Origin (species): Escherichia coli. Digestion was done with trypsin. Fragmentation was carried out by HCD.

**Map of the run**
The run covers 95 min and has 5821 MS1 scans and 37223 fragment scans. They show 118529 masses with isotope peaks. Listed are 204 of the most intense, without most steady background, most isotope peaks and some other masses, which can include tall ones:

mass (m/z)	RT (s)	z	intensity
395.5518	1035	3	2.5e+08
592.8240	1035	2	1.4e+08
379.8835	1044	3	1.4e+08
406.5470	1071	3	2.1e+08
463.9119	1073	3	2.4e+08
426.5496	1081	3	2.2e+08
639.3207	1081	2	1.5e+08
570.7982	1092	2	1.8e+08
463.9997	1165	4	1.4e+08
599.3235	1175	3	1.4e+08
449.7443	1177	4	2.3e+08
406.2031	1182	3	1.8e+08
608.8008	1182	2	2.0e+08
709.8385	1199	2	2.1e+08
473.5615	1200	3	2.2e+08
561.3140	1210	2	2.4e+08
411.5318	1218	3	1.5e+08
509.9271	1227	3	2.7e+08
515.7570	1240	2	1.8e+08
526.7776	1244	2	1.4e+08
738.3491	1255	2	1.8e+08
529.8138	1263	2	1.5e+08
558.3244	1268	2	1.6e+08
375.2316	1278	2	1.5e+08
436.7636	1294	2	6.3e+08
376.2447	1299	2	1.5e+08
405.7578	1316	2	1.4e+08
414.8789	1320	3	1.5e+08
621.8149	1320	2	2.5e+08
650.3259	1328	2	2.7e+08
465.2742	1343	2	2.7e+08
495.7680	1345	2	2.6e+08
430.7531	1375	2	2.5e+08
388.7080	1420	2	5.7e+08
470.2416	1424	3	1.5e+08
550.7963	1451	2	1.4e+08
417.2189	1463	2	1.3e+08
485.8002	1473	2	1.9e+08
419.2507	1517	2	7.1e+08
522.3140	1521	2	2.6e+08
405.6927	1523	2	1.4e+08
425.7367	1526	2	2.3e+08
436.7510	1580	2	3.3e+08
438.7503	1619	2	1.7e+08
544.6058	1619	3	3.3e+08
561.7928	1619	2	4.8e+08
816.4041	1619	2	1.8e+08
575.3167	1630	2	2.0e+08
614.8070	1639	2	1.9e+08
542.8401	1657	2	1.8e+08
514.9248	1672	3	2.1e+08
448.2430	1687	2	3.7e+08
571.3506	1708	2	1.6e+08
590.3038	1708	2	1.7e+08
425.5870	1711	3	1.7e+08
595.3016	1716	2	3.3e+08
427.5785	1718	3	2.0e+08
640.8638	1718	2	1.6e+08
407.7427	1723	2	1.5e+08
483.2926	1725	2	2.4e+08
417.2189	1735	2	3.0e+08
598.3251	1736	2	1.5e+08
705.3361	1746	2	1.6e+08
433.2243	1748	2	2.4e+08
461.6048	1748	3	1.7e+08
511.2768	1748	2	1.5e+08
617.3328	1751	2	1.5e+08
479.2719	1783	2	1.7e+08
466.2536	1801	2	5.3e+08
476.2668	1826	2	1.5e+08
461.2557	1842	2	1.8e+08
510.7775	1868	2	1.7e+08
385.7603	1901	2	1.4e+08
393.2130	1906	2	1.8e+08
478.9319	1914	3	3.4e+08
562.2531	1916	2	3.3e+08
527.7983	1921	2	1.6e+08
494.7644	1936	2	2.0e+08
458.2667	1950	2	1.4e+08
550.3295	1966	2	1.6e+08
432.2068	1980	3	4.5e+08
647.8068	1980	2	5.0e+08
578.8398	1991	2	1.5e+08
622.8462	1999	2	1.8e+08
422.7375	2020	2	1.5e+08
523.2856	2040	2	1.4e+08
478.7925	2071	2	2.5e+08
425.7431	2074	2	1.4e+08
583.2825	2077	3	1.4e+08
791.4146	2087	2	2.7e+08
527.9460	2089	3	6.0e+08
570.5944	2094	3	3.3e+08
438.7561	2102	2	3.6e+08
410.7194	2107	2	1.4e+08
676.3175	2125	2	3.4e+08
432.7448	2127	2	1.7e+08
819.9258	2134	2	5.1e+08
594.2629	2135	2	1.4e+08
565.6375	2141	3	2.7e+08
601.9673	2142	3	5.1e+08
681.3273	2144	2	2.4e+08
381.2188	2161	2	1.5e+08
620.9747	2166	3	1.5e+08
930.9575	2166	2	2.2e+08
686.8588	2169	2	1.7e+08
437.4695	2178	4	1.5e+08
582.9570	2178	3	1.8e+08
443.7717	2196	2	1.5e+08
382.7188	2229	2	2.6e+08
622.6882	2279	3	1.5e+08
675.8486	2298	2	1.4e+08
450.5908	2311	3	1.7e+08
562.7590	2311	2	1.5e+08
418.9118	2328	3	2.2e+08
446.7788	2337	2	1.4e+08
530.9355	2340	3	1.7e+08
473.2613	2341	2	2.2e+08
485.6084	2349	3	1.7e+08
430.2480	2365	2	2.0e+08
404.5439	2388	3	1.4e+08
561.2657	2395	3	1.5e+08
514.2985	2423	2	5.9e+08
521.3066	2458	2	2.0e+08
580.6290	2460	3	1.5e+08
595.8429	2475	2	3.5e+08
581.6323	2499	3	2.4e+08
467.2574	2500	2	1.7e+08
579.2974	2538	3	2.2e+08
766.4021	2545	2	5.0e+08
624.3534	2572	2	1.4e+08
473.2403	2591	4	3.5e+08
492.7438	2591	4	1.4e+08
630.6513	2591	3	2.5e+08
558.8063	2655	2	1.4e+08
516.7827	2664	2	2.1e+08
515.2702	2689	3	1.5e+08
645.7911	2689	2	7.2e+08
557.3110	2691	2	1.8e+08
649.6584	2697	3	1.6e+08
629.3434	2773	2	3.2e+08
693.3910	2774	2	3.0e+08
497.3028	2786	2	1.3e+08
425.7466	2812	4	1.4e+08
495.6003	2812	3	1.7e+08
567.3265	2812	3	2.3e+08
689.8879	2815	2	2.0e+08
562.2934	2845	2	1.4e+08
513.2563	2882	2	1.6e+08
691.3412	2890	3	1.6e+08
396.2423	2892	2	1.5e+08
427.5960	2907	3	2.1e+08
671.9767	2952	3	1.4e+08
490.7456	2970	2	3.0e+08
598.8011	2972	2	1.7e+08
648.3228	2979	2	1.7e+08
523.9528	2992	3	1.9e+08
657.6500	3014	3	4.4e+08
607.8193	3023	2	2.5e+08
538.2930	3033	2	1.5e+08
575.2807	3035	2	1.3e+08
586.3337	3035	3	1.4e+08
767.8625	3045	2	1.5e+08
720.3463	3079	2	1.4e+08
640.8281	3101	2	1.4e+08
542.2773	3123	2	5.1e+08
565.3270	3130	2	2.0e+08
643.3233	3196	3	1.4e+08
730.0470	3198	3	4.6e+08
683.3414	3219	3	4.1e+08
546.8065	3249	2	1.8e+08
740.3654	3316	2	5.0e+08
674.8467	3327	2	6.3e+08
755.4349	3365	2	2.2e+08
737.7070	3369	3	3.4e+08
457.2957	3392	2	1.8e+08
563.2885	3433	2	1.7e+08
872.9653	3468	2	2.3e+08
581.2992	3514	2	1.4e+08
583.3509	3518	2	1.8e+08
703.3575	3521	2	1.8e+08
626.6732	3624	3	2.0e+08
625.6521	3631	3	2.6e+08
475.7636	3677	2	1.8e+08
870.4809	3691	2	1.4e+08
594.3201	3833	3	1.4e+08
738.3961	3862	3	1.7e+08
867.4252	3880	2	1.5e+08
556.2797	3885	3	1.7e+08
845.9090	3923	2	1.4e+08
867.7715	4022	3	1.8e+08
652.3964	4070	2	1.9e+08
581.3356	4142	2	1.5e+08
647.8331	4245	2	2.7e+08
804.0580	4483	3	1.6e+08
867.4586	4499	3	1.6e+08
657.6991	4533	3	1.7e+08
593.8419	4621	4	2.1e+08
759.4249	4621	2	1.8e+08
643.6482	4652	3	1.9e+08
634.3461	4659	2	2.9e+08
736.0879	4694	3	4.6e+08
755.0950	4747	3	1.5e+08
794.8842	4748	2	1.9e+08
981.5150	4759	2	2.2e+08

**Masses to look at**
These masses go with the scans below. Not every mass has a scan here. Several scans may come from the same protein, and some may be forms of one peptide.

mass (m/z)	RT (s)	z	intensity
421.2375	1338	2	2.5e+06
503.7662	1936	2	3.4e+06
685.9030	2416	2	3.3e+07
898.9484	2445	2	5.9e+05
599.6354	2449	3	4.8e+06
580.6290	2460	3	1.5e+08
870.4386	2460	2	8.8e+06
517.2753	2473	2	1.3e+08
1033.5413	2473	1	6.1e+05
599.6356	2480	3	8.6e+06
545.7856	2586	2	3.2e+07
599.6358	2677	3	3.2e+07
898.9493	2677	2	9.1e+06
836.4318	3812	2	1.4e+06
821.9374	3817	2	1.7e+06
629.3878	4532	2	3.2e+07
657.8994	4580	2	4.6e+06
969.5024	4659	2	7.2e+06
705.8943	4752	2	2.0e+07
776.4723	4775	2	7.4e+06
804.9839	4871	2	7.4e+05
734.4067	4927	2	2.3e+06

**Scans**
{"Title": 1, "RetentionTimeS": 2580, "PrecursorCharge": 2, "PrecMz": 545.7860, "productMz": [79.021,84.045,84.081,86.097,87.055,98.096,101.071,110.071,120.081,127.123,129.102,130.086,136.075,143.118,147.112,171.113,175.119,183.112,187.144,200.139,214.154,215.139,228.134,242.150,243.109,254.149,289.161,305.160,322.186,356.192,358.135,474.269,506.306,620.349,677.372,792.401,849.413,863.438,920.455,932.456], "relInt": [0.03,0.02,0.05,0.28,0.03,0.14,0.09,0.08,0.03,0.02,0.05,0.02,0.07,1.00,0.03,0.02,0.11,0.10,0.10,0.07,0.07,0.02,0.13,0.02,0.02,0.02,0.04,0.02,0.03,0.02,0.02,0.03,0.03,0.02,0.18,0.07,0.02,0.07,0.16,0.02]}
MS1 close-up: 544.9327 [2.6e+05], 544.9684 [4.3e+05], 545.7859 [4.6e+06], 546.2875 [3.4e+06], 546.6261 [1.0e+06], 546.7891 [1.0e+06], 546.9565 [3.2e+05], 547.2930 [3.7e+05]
Peak annotations:
| m/z | ion |
|---|---|
| 86.10 | imm(L/I) |
| 87.06 | imm(N) |
| 120.08 | imm(F) |
| 143.12 | a1 |
| 171.11 | b1 |
| 175.12 | y1 |
| 200.14 | a2 |
| 228.13 | b2 |
| 243.11 | internal-GNA |
| 305.16 | y2-NH3 |
| 322.19 | y2 |
| 356.19 | internal-GNAL |
| 358.14 | internal-ADGN |
| 506.31 | y4 |
| 620.35 | y5 |
| 677.37 | y6 |
| 792.40 | y7 |
| 863.44 | y8 |
| 920.46 | y9 |
Peptide candidates:
* [+57.0215]-LGADGNALFR (85%)
Source protein: Succinate--CoA ligase [ADP-forming] subunit beta (sucC, P0A838)

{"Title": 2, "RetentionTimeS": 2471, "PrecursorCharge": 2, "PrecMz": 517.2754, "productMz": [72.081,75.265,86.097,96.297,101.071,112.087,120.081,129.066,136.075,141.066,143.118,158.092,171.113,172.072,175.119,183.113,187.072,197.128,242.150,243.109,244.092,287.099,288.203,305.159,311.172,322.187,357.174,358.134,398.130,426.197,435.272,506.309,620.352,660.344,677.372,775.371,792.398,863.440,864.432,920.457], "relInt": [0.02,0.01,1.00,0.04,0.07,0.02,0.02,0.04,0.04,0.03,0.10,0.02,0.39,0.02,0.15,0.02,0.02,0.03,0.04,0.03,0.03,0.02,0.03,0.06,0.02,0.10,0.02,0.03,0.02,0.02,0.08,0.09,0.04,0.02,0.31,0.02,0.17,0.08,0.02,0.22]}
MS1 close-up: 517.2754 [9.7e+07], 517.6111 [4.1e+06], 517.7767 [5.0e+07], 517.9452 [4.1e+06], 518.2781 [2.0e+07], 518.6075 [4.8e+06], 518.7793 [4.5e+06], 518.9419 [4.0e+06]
Against scan 1, the neutral mass is about 57.02 Da lighter. The peaks in common include that scan's y1, y2, y4, y5, y6, y7, y8 and y9. Moved by the same mass: scan 1's b2 to 171.11.
Peak annotations:
| m/z | ion |
|---|---|
| 86.10 | imm(L/I) |
| 101.07 | internal-GA-CO |
| 112.09 | imm(R-NH3) |
| 120.08 | imm(F) |
| 129.07 | internal-GA |
| 143.12 | a2 |
| 158.09 | y1-NH3 |
| 171.11 | b2 |
| 172.07 | internal-GN |
| 175.12 | y1 |
| 187.07 | internal-AD |
| 242.15 | b3 |
| 243.11 | internal-GNA |
| 244.09 | internal-GAD |
| 287.10 | internal-DGN |
| 305.16 | y2-NH3 |
| 322.19 | y2 |
| 357.17 | b4 |
| 358.13 | internal-ADGN |
| 435.27 | y3 |
| 506.31 | y4 |
| 620.35 | y5 |
| 660.34 | y6-NH3 |
| 677.37 | y6 |
| 775.37 | y7-NH3 |
| 792.40 | y7 |
| 863.44 | y8 |
| 920.46 | y9 |
Peptide candidates:
* LGADGNALFR (99%)
Source protein: Succinate--CoA ligase [ADP-forming] subunit beta (sucC, P0A838)

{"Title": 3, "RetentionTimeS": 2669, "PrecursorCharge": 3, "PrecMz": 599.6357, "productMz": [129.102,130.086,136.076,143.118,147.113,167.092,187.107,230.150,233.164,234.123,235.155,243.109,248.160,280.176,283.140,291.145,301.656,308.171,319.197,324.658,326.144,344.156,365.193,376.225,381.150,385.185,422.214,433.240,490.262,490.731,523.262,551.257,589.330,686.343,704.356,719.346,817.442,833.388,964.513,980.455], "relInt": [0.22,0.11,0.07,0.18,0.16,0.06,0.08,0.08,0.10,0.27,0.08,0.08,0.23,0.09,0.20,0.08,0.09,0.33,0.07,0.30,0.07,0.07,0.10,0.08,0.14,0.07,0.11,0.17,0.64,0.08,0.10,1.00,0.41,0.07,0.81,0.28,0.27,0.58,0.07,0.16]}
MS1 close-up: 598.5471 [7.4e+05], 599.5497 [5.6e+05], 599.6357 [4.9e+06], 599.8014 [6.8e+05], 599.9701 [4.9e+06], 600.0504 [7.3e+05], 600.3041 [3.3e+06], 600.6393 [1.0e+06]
Peak annotations:
| m/z | ion |
|---|---|
| 129.10 | y1-H2O |
| 130.09 | y1-NH3 |
| 143.12 | a1 |
| 147.11 | y1 |
| 230.15 | y2-H2O |
| 243.11 | internal-GGGA |
| 248.16 | y2 |
| 280.18 | a2 |
| 283.14 | internal-PAN |
| 308.17 | b2 |
| 319.20 | y3 |
| 324.66 | b6(2+) |
| 365.19 | b3 |
| 381.15 | internal-HGGE |
| 422.21 | b4 |
| 433.24 | y5 |
| 490.26 | y6 |
| 490.73 | b9(2+) |
| 523.26 | a5 |
| 551.26 | b5 |
| 589.33 | y7 |
| 686.34 | y8-H2O |
| 704.36 | y8 |
| 719.35 | b7 |
| 817.44 | y9 |
| 833.39 | b8 |
| 964.51 | y10 |
| 980.46 | b9 |
Peptide candidates:
* [+57.0215]-LHGGEPANFLDVGGGATK (65%)
* LH[+57.0215]GGEPANFLDVGGGATK (10%)
Source protein: Succinate--CoA ligase [ADP-forming] subunit beta (sucC, P0A838), if the peptide is right

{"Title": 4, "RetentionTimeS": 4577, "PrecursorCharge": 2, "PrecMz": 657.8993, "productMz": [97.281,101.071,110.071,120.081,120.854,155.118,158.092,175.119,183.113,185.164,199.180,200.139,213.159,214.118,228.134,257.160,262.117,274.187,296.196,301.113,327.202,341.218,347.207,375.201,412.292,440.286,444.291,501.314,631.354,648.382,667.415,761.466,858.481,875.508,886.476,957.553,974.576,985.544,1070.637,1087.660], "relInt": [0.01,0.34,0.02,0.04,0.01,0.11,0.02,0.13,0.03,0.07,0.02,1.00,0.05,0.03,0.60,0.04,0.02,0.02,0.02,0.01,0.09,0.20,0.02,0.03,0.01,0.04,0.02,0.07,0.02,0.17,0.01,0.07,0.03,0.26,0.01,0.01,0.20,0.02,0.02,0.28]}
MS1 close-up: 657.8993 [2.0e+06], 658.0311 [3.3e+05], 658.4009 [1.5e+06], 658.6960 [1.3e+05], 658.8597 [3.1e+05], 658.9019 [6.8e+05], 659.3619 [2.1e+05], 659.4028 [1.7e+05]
Peak annotations:
| m/z | ion |
|---|---|
| 101.07 | a1 |
| 120.08 | imm(F) |
| 158.09 | y1-NH3 |
| 175.12 | y1 |
| 185.16 | internal-VL-CO |
| 200.14 | a2 |
| 213.16 | internal-VL |
| 214.12 | internal-VN |
| 228.13 | b2 |
| 257.16 | y2-NH3 |
| 262.12 | internal-FGG |
| 274.19 | y2 |
| 327.20 | internal-LVN |
| 341.22 | b3 |
| 375.20 | internal-NIF |
| 412.29 | a4 |
| 440.29 | b4 |
| 444.29 | y4 |
| 501.31 | y5 |
| 631.35 | y6-NH3 |
| 648.38 | y6 |
| 667.42 | b6 |
| 761.47 | y7 |
| 858.48 | y8-NH3 |
| 875.51 | y8 |
| 957.55 | y9-NH3 |
| 974.58 | y9 |
| 1070.64 | y10-NH3 |
| 1087.66 | y10 |
Peptide candidates:
* [+57.0215]-AVLVNIFGGIVR (70%)
Source protein: Succinate--CoA ligase [ADP-forming] subunit beta (sucC, P0A838), if the peptide is right

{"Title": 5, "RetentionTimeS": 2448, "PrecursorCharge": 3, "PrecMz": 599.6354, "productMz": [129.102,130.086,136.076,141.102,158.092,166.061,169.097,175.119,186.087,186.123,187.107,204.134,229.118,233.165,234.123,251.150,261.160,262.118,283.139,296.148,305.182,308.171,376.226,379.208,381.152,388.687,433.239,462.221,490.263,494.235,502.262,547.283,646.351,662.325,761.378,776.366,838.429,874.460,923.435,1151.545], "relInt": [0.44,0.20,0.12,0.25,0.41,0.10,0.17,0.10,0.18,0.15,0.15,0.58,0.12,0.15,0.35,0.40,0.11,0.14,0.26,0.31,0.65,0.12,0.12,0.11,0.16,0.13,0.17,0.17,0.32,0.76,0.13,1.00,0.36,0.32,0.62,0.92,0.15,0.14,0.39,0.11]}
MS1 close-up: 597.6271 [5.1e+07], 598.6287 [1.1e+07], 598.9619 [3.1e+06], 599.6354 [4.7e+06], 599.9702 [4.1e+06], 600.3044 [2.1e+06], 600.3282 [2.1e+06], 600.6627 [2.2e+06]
Peak annotations: no assignments
Peptide candidates: no confident match

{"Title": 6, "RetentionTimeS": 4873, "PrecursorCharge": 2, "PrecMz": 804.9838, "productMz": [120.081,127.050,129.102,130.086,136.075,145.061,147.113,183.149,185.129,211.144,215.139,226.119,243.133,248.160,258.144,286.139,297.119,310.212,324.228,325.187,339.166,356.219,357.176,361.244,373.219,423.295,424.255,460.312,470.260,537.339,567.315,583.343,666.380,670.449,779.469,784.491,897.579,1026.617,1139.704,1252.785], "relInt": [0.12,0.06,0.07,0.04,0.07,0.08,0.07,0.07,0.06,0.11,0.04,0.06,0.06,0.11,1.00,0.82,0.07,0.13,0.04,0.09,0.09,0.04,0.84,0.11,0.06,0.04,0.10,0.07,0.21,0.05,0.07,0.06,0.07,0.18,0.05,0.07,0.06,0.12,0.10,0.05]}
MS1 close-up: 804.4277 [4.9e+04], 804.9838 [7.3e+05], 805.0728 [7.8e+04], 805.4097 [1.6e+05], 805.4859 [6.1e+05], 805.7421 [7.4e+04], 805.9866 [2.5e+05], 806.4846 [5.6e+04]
Peak annotations:
| m/z | ion |
|---|---|
| 129.10 | y1-H2O |
| 130.09 | y1-NH3 |
| 145.06 | a1 |
| 147.11 | y1 |
| 183.15 | internal-PL-CO |
| 185.13 | internal-LA |
| 211.14 | internal-PL |
| 215.14 | internal-IT |
| 243.13 | internal-IE |
| 248.16 | y2 |
| 258.14 | a2 |
| 286.14 | b2 |
| 310.21 | internal-PLV |
| 325.19 | internal-INP |
| 339.17 | b3-H2O |
| 356.22 | internal-LIE |
| 357.18 | b3 |
| 361.24 | y3 |
| 423.30 | internal-PLVI |
| 424.26 | internal-NPLV |
| 460.31 | y4 |
| 470.26 | b4 |
| 583.34 | b5 |
| 670.45 | y6 |
| 784.49 | y7 |
| 897.58 | y8 |
| 1026.62 | y9 |
| 1139.70 | y10 |
| 1252.79 | y11 |
Peptide candidates:
* [+57.0215]-DLALIEINPLVITK (65%)
* D[+57.0215]LALIEINPLVITK (5%)
Source protein: Succinate--CoA ligase [ADP-forming] subunit beta (sucC, P0A838), if the peptide is right

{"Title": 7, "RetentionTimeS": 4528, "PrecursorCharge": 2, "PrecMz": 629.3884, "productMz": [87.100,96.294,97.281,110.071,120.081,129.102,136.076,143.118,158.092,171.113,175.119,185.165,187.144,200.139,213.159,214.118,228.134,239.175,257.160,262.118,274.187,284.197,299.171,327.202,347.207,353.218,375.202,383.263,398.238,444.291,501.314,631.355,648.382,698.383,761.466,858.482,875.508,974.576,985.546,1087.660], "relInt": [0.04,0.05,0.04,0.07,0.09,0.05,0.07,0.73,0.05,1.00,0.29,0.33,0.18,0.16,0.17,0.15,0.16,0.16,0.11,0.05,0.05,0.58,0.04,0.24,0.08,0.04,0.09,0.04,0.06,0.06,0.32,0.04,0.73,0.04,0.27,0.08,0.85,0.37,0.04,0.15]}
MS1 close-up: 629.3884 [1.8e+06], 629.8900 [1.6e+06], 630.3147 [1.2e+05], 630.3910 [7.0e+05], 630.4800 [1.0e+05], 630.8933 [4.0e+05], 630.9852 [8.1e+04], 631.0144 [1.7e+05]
Peak annotations:
| m/z | ion |
|---|---|
| 120.08 | imm(F) |
| 143.12 | a2 |
| 158.09 | y1-NH3 |
| 171.11 | b2 |
| 175.12 | y1 |
| 185.17 | internal-VL-CO |
| 200.14 | internal-NI-CO |
| 213.16 | internal-VL |
| 214.12 | internal-VN |
| 228.13 | internal-NI |
| 257.16 | y2-NH3 |
| 262.12 | internal-FGG |
| 274.19 | y2 |
| 284.20 | b3 |
| 327.20 | internal-LVN |
| 375.20 | internal-NIF |
| 383.26 | b4 |
| 444.29 | y4 |
| 501.31 | y5 |
| 631.36 | y6-NH3 |
| 648.38 | y6 |
| 761.47 | y7 |
| 858.48 | y8-NH3 |
| 875.51 | y8 |
| 974.58 | y9 |
| 1087.66 | y10 |
Peptide candidates:
* AVLVNIFGGIVR (99%)
Source protein: Succinate--CoA ligase [ADP-forming] subunit beta (sucC, P0A838)

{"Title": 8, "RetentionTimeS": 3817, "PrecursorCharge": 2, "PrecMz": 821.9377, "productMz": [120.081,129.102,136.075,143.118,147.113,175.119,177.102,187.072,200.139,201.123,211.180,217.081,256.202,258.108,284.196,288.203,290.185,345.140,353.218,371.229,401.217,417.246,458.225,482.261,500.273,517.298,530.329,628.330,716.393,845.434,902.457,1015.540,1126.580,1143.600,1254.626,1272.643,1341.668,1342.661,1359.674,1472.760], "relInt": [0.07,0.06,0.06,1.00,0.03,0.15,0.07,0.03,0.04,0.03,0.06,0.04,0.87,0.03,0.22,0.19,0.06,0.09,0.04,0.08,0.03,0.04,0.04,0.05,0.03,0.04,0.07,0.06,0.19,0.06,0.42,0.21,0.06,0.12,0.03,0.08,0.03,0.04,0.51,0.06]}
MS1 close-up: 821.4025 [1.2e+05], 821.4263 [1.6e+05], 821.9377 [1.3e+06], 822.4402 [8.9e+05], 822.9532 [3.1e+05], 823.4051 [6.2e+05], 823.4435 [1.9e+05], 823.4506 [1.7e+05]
Peak annotations:
| m/z | ion |
|---|---|
| 120.08 | imm(F) |
| 143.12 | a2 |
| 175.12 | y1 |
| 288.20 | y2 |
| 628.33 | y5 |
| 1015.54 | b10 |
| 1126.58 | b11-NH3 |
| 1143.60 | b11 |
| 1472.76 | y13 |
Peptide candidates:
* LGADGNALFRQPDLR (50%)
Source protein: Succinate--CoA ligase [ADP-forming] subunit beta (sucC, P0A838), if the peptide is right

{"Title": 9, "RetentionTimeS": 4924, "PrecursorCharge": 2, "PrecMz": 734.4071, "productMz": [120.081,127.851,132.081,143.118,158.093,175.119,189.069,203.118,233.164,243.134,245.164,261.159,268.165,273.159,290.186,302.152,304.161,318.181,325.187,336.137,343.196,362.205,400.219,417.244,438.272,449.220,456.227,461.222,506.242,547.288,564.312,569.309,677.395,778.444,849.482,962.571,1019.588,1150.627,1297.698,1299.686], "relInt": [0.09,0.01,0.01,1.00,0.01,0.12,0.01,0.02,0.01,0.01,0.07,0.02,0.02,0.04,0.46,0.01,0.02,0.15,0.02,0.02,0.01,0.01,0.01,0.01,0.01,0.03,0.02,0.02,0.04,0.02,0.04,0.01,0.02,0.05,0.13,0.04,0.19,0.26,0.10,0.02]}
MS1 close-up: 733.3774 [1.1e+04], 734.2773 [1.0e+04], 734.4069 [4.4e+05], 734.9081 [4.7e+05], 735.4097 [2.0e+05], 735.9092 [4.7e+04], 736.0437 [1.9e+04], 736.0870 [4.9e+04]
Peak annotations:
| m/z | ion |
|---|---|
| 120.08 | imm(F) |
| 143.12 | a1 |
| 158.09 | y1-NH3 |
| 175.12 | y1 |
| 189.07 | internal-MG |
| 233.16 | internal-IF-CO |
| 243.13 | internal-LE |
| 261.16 | internal-IF |
| 290.19 | a2 |
| 302.15 | internal-MGL |
| 304.16 | y2 |
| 318.18 | b2 |
| 336.14 | internal-FMG |
| 343.20 | internal-GLAT |
| 362.21 | internal-TIF |
| 400.22 | y3-NH3 |
| 417.24 | y3 |
| 449.22 | b3 |
| 506.24 | b4 |
| 547.29 | y4-NH3 |
| 564.31 | y4 |
| 677.40 | y5 |
| 778.44 | y6 |
| 849.48 | y7 |
| 962.57 | y8 |
| 1019.59 | y9 |
| 1150.63 | y10 |
| 1297.70 | y11 |
Peptide candidates:
* [+57.0215]-IFMGLATIFLER (85%)
Source protein: Succinate--CoA ligase [ADP-forming] subunit beta (sucC, P0A838)

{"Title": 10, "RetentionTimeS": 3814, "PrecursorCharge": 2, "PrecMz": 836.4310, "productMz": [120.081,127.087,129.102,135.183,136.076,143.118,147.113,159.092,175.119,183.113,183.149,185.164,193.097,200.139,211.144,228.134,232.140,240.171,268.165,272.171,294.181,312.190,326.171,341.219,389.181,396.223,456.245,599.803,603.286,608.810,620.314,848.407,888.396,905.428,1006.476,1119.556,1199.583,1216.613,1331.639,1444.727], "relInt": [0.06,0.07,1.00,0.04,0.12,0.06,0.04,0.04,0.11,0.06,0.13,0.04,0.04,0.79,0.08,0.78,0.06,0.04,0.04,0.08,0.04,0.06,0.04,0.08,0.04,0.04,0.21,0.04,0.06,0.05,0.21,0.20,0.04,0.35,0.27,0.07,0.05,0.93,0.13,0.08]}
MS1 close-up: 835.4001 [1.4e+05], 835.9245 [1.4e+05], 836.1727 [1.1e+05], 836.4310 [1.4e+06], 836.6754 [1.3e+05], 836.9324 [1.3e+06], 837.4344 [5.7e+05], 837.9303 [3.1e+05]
Peak annotations:
| m/z | ion |
|---|---|
| 129.10 | a1 |
| 136.08 | imm(Y) |
| 175.12 | y1 |
| 183.15 | internal-PL-CO |
| 200.14 | a2 |
| 211.14 | internal-PL |
| 228.13 | b2 |
| 232.14 | y2 |
| 294.18 | internal-PLT-H2O |
| 312.19 | internal-PLT |
| 326.17 | internal-LDP |
| 341.22 | b3 |
| 389.18 | internal-PYQ |
| 456.25 | b4 |
| 599.80 | y11-H2O(2+) |
| 603.29 | y5-NH3 |
| 608.81 | y11(2+) |
| 620.31 | y5 |
| 848.41 | y7 |
| 888.40 | y8-NH3 |
| 905.43 | y8 |
| 1006.48 | y9 |
| 1119.56 | y10 |
| 1199.58 | y11-NH3 |
| 1216.61 | y11 |
| 1331.64 | y12 |
| 1444.73 | y13 |
Peptide candidates:
* [+57.0215]-VALDPLTGPMPYQGR (70%)
Source protein: Succinate--CoA ligase [ADP-forming] subunit beta (sucC, P0A838), if the peptide is right

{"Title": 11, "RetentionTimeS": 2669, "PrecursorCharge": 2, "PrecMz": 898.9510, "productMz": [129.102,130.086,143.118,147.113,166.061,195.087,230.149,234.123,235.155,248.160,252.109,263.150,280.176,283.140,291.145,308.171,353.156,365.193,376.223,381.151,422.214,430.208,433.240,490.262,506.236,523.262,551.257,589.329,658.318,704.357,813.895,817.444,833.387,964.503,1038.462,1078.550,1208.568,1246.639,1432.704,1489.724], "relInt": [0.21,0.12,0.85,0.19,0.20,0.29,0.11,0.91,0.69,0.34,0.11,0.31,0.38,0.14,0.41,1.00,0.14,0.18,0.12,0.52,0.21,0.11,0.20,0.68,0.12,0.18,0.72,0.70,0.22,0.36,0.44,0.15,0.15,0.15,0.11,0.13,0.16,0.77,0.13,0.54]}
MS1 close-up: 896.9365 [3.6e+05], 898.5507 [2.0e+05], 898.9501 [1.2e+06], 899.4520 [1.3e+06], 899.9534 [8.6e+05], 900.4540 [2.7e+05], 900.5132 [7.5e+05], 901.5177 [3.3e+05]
Peak annotations:
| m/z | ion |
|---|---|
| 129.10 | y1-H2O |
| 130.09 | y1-NH3 |
| 143.12 | a1 |
| 147.11 | y1 |
| 195.09 | internal-HG |
| 230.15 | y2-H2O |
| 248.16 | y2 |
| 252.11 | internal-HGG |
| 280.18 | a2 |
| 283.14 | internal-PAN |
| 308.17 | b2 |
| 365.19 | b3 |
| 381.15 | internal-HGGE |
| 422.21 | b4 |
| 430.21 | internal-PANF |
| 433.24 | y5 |
| 490.26 | y6 |
| 523.26 | a5 |
| 551.26 | b5 |
| 589.33 | y7 |
| 658.32 | internal-PANFLD |
| 704.36 | y8 |
| 813.90 | y17(2+) |
| 817.44 | y9 |
| 833.39 | b8 |
| 964.50 | y10 |
| 1078.55 | y11 |
| 1208.57 | b11 |
| 1246.64 | y13 |
| 1432.70 | y15 |
| 1489.72 | y16 |
Peptide candidates:
* [+57.0215]-LHGGEPANFLDVGGGATK (85%)
Source protein: Succinate--CoA ligase [ADP-forming] subunit beta (sucC, P0A838)

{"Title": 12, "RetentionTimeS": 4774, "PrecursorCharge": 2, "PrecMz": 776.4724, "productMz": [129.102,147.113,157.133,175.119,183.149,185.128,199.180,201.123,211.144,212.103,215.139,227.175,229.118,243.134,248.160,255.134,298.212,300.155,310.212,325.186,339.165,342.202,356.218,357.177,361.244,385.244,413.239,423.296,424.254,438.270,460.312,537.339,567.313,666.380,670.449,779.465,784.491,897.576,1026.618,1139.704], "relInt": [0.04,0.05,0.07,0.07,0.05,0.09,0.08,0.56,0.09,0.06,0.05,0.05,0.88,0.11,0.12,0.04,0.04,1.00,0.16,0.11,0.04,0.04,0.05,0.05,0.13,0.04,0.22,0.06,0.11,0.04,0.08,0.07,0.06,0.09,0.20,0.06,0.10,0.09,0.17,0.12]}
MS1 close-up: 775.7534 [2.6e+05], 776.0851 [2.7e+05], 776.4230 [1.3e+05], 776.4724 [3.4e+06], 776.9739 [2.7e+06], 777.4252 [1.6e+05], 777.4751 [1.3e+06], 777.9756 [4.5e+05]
Peak annotations:
| m/z | ion |
|---|---|
| 129.10 | y1-H2O |
| 147.11 | y1 |
| 157.13 | internal-LA-CO |
| 183.15 | internal-PL-CO |
| 185.13 | internal-LA |
| 199.18 | internal-LI-CO |
| 201.12 | a2 |
| 211.14 | internal-PL |
| 212.10 | internal-NP |
| 215.14 | internal-IT |
| 227.18 | internal-LI |
| 229.12 | b2 |
| 243.13 | internal-IE |
| 248.16 | y2 |
| 298.21 | internal-LAL |
| 300.16 | b3 |
| 310.21 | internal-PLV |
| 325.19 | internal-INP |
| 339.17 | internal-EIN-H2O |
| 356.22 | internal-LIE |
| 357.18 | internal-EIN |
| 361.24 | y3 |
| 385.24 | a4 |
| 413.24 | b4 |
| 423.30 | internal-PLVI |
| 424.25 | internal-NPLV |
| 438.27 | internal-INPL |
| 460.31 | y4 |
| 670.45 | y6 |
| 784.49 | y7 |
| 897.58 | y8 |
| 1026.62 | y9 |
| 1139.70 | y10 |
Peptide candidates:
* DLALIEINPLVITK (99%)
Source protein: Succinate--CoA ligase [ADP-forming] subunit beta (sucC, P0A838)

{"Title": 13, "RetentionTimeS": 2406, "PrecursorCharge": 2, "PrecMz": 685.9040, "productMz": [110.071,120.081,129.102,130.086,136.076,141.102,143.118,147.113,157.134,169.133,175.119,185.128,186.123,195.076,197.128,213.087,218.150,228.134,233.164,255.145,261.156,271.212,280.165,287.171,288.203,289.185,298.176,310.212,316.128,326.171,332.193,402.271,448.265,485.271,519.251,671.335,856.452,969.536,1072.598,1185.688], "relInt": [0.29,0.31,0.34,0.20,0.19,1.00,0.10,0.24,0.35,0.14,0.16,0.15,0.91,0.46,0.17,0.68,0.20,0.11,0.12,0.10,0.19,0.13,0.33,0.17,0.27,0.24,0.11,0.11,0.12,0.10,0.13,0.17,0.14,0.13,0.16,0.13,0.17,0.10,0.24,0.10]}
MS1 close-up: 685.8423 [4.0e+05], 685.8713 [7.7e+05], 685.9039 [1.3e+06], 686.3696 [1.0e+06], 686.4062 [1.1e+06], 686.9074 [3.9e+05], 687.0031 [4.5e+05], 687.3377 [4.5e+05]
Peak annotations:
| m/z | ion |
|---|---|
| 129.10 | y1-H2O |
| 130.09 | y1-NH3 |
| 147.11 | y1 |
| 186.12 | b1 |
| 218.15 | y2 |
| 271.21 | a2 |
| 289.19 | y3 |
| 402.27 | y4 |
| 485.27 | b4 |
| 856.45 | b8 |
| 969.54 | b9 |
| 1072.60 | y11 |
| 1185.69 | y12 |
Peptide candidates:
* [+57.0215]-KLADSGLNIIAAK (50%)
* K[+57.0215]LADSGLNIIAAK (40%)
Source protein: Succinate--CoA ligase [ADP-forming] subunit beta (sucC, P0A838)

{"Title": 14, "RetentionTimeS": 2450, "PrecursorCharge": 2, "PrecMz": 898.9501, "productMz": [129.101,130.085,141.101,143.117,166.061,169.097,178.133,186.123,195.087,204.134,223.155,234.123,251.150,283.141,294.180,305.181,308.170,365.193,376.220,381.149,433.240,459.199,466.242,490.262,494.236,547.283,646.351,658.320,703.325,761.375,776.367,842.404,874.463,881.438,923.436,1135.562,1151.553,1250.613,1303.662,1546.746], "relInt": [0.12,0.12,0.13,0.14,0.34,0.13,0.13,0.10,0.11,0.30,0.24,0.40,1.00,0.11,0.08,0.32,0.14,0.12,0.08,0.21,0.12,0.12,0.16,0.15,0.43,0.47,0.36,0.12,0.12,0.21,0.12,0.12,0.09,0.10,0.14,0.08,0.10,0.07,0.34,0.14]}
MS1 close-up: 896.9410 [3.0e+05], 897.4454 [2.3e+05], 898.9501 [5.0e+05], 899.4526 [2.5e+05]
Peak annotations: no assignments
Peptide candidates: not identified

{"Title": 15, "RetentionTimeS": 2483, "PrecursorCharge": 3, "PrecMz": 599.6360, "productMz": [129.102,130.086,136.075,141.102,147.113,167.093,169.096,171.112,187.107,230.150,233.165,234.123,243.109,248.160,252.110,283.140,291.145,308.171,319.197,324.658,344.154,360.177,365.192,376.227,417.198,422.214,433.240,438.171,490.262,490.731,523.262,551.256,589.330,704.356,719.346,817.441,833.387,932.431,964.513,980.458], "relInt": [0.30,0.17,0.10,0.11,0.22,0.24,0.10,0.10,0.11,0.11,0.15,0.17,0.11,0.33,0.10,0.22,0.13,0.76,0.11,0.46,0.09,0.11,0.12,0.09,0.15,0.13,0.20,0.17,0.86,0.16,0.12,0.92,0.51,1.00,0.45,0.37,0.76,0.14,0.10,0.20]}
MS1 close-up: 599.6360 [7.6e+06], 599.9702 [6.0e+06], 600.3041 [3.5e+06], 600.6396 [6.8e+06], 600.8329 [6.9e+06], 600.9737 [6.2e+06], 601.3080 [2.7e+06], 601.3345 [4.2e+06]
Same neutral mass as scan 11, in a different charge state, but 3 min earlier. The peaks in common include scan 11's y1, y2, y5, y6, y7, y8, y9 and y10.
Peak annotations:
| m/z | ion |
|---|---|
| 129.10 | y1-H2O |
| 130.09 | y1-NH3 |
| 141.10 | internal-PA-CO |
| 147.11 | y1 |
| 169.10 | internal-PA |
| 171.11 | b1 |
| 230.15 | y2-H2O |
| 243.11 | internal-GGGA |
| 248.16 | y2 |
| 252.11 | internal-HGG |
| 283.14 | internal-PAN |
| 308.17 | b2 |
| 319.20 | y3 |
| 324.66 | b6(2+) |
| 360.18 | b7(2+) |
| 365.19 | b3 |
| 417.20 | b8(2+) |
| 422.21 | b4 |
| 433.24 | y5 |
| 490.26 | y6 |
| 490.73 | b9(2+) |
| 523.26 | a5 |
| 551.26 | b5 |
| 589.33 | y7 |
| 704.36 | y8 |
| 719.35 | b7 |
| 817.44 | y9 |
| 833.39 | b8 |
| 964.51 | y10 |
| 980.46 | b9 |
Peptide candidates:
* [+57.0215]-LHGGEPANFLDVGGGATK (80%)
* LH[+57.0215]GGEPANFLDVGGGATK (10%)
Source protein: Succinate--CoA ligase [ADP-forming] subunit beta (sucC, P0A838)

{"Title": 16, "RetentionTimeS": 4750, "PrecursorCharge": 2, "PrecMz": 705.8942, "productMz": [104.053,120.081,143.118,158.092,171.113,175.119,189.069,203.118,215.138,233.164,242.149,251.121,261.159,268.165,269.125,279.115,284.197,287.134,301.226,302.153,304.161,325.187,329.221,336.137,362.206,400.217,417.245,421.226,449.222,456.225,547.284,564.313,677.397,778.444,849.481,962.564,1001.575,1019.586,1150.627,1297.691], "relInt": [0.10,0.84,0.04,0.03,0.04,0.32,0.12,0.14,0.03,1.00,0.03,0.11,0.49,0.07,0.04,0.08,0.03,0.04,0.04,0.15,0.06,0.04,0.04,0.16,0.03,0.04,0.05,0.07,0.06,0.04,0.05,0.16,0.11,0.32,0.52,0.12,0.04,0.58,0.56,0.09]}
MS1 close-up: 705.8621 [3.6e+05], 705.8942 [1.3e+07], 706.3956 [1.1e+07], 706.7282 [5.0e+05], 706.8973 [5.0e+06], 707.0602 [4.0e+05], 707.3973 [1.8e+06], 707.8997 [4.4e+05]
Against scan 9, this peptide measures about 57.03 Da lighter. Shared peaks include that scan's y4, y5, y6, y7, y8, y9, y10 and y11. Moved by the same mass: that scan's b2 to 261.16, b4 to 449.22.
Peak annotations:
| m/z | ion |
|---|---|
| 104.05 | imm(M) |
| 120.08 | imm(F) |
| 143.12 | internal-GL-CO |
| 158.09 | y1-NH3 |
| 171.11 | internal-GL |
| 175.12 | y1 |
| 189.07 | internal-MG |
| 215.14 | internal-TI |
| 233.16 | a2 |
| 242.15 | internal-GLA |
| 251.12 | internal-FM-CO |
| 261.16 | b2 |
| 279.12 | internal-FM |
| 287.13 | y2-NH3 |
| 302.15 | internal-MGL |
| 304.16 | y2 |
| 336.14 | internal-FMG |
| 362.21 | internal-TIF |
| 400.22 | y3-NH3 |
| 417.25 | y3 |
| 421.23 | a4 |
| 449.22 | b4 |
| 547.28 | y4-NH3 |
| 564.31 | y4 |
| 677.40 | y5 |
| 778.44 | y6 |
| 849.48 | y7 |
| 962.56 | y8 |
| 1001.58 | y9-H2O |
| 1019.59 | y9 |
| 1150.63 | y10 |
| 1297.69 | y11 |
Peptide candidates:
* IFMGLATIFLER (99%)
Source protein: Succinate--CoA ligase [ADP-forming] subunit beta (sucC, P0A838)

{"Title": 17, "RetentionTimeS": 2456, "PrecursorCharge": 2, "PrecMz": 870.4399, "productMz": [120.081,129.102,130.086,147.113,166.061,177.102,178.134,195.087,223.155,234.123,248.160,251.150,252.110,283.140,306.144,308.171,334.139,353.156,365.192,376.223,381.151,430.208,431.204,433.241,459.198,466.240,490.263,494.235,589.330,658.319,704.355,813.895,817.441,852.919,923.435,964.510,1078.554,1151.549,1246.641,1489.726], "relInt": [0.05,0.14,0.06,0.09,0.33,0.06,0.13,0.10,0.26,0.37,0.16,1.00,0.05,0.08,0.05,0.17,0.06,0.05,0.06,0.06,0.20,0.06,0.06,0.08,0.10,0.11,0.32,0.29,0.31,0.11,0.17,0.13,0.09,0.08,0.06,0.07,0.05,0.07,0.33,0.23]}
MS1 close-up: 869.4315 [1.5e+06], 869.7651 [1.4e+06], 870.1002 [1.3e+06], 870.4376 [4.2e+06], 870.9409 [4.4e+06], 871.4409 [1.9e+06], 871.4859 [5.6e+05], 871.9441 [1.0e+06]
Compared with scan 11, this peptide measures about 57.02 Da lighter. Recurring here: that scan's y7, y8, y9, y10, y11, y13, y16 and y17(2+). Moved by the same mass: that scan's b2 to 251.15, b3 to 308.17, b4 to 365.19, b5 to 494.24, b11 to 1151.55.
Peak annotations:
| m/z | ion |
|---|---|
| 120.08 | imm(F) |
| 129.10 | y1-H2O |
| 130.09 | y1-NH3 |
| 147.11 | y1 |
| 195.09 | internal-HG |
| 223.16 | a2 |
| 248.16 | y2 |
| 251.15 | b2 |
| 252.11 | internal-HGG |
| 283.14 | internal-PAN |
| 308.17 | b3 |
| 365.19 | b4 |
| 381.15 | internal-HGGE |
| 430.21 | internal-PANF |
| 433.24 | y5 |
| 466.24 | a5 |
| 490.26 | y6 |
| 494.24 | b5 |
| 589.33 | y7 |
| 658.32 | internal-PANFLD |
| 704.36 | y8 |
| 813.90 | y17(2+) |
| 817.44 | y9 |
| 923.44 | b9 |
| 964.51 | y10 |
| 1078.55 | y11 |
| 1151.55 | b11 |
| 1246.64 | y13 |
| 1489.73 | y16 |
Peptide candidates:
* LHGGEPANFLDVGGGATK (99%)
Source protein: Succinate--CoA ligase [ADP-forming] subunit beta (sucC, P0A838)

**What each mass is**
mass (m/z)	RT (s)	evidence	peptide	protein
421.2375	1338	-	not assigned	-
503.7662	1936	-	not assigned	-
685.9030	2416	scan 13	[+57.0215]-KLADSGLNIIAAK (site uncertain)	sucC
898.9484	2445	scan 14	not assigned	-
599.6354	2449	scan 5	not assigned	-
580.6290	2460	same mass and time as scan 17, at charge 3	LHGGEPANFLDVGGGATK	sucC
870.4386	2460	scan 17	LHGGEPANFLDVGGGATK	sucC
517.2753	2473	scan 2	LGADGNALFR	sucC
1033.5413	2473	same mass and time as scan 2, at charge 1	LGADGNALFR	sucC
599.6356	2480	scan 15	[+57.0215]-LHGGEPANFLDVGGGATK (site uncertain)	sucC
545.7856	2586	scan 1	[+57.0215]-LGADGNALFR	sucC
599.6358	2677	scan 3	[+57.0215]-LHGGEPANFLDVGGGATK (uncertain)	sucC, if the peptide is right
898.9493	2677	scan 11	[+57.0215]-LHGGEPANFLDVGGGATK	sucC
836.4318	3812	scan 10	[+57.0215]-VALDPLTGPMPYQGR (uncertain)	sucC, if the peptide is right
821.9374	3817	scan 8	LGADGNALFRQPDLR (uncertain)	sucC, if the peptide is right
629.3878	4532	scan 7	AVLVNIFGGIVR	sucC
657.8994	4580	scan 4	[+57.0215]-AVLVNIFGGIVR (uncertain)	sucC, if the peptide is right
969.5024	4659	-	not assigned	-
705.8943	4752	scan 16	IFMGLATIFLER	sucC
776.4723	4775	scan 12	DLALIEINPLVITK	sucC
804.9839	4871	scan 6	[+57.0215]-DLALIEINPLVITK (uncertain)	sucC, if the peptide is right
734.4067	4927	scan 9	[+57.0215]-IFMGLATIFLER	sucC

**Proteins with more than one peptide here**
- Scans 1, 2, 7, 9, 11, 12, 13, 15, 16 and 17: 6 peptides of Succinate--CoA ligase [ADP-forming] subunit beta (sucC, P0A838). These scans cover residues 180-205, 216-225, 278-295, 313-324 and 360-372 of its 388 residues. Scans 3, 4, 6, 8 and 10 may belong here too.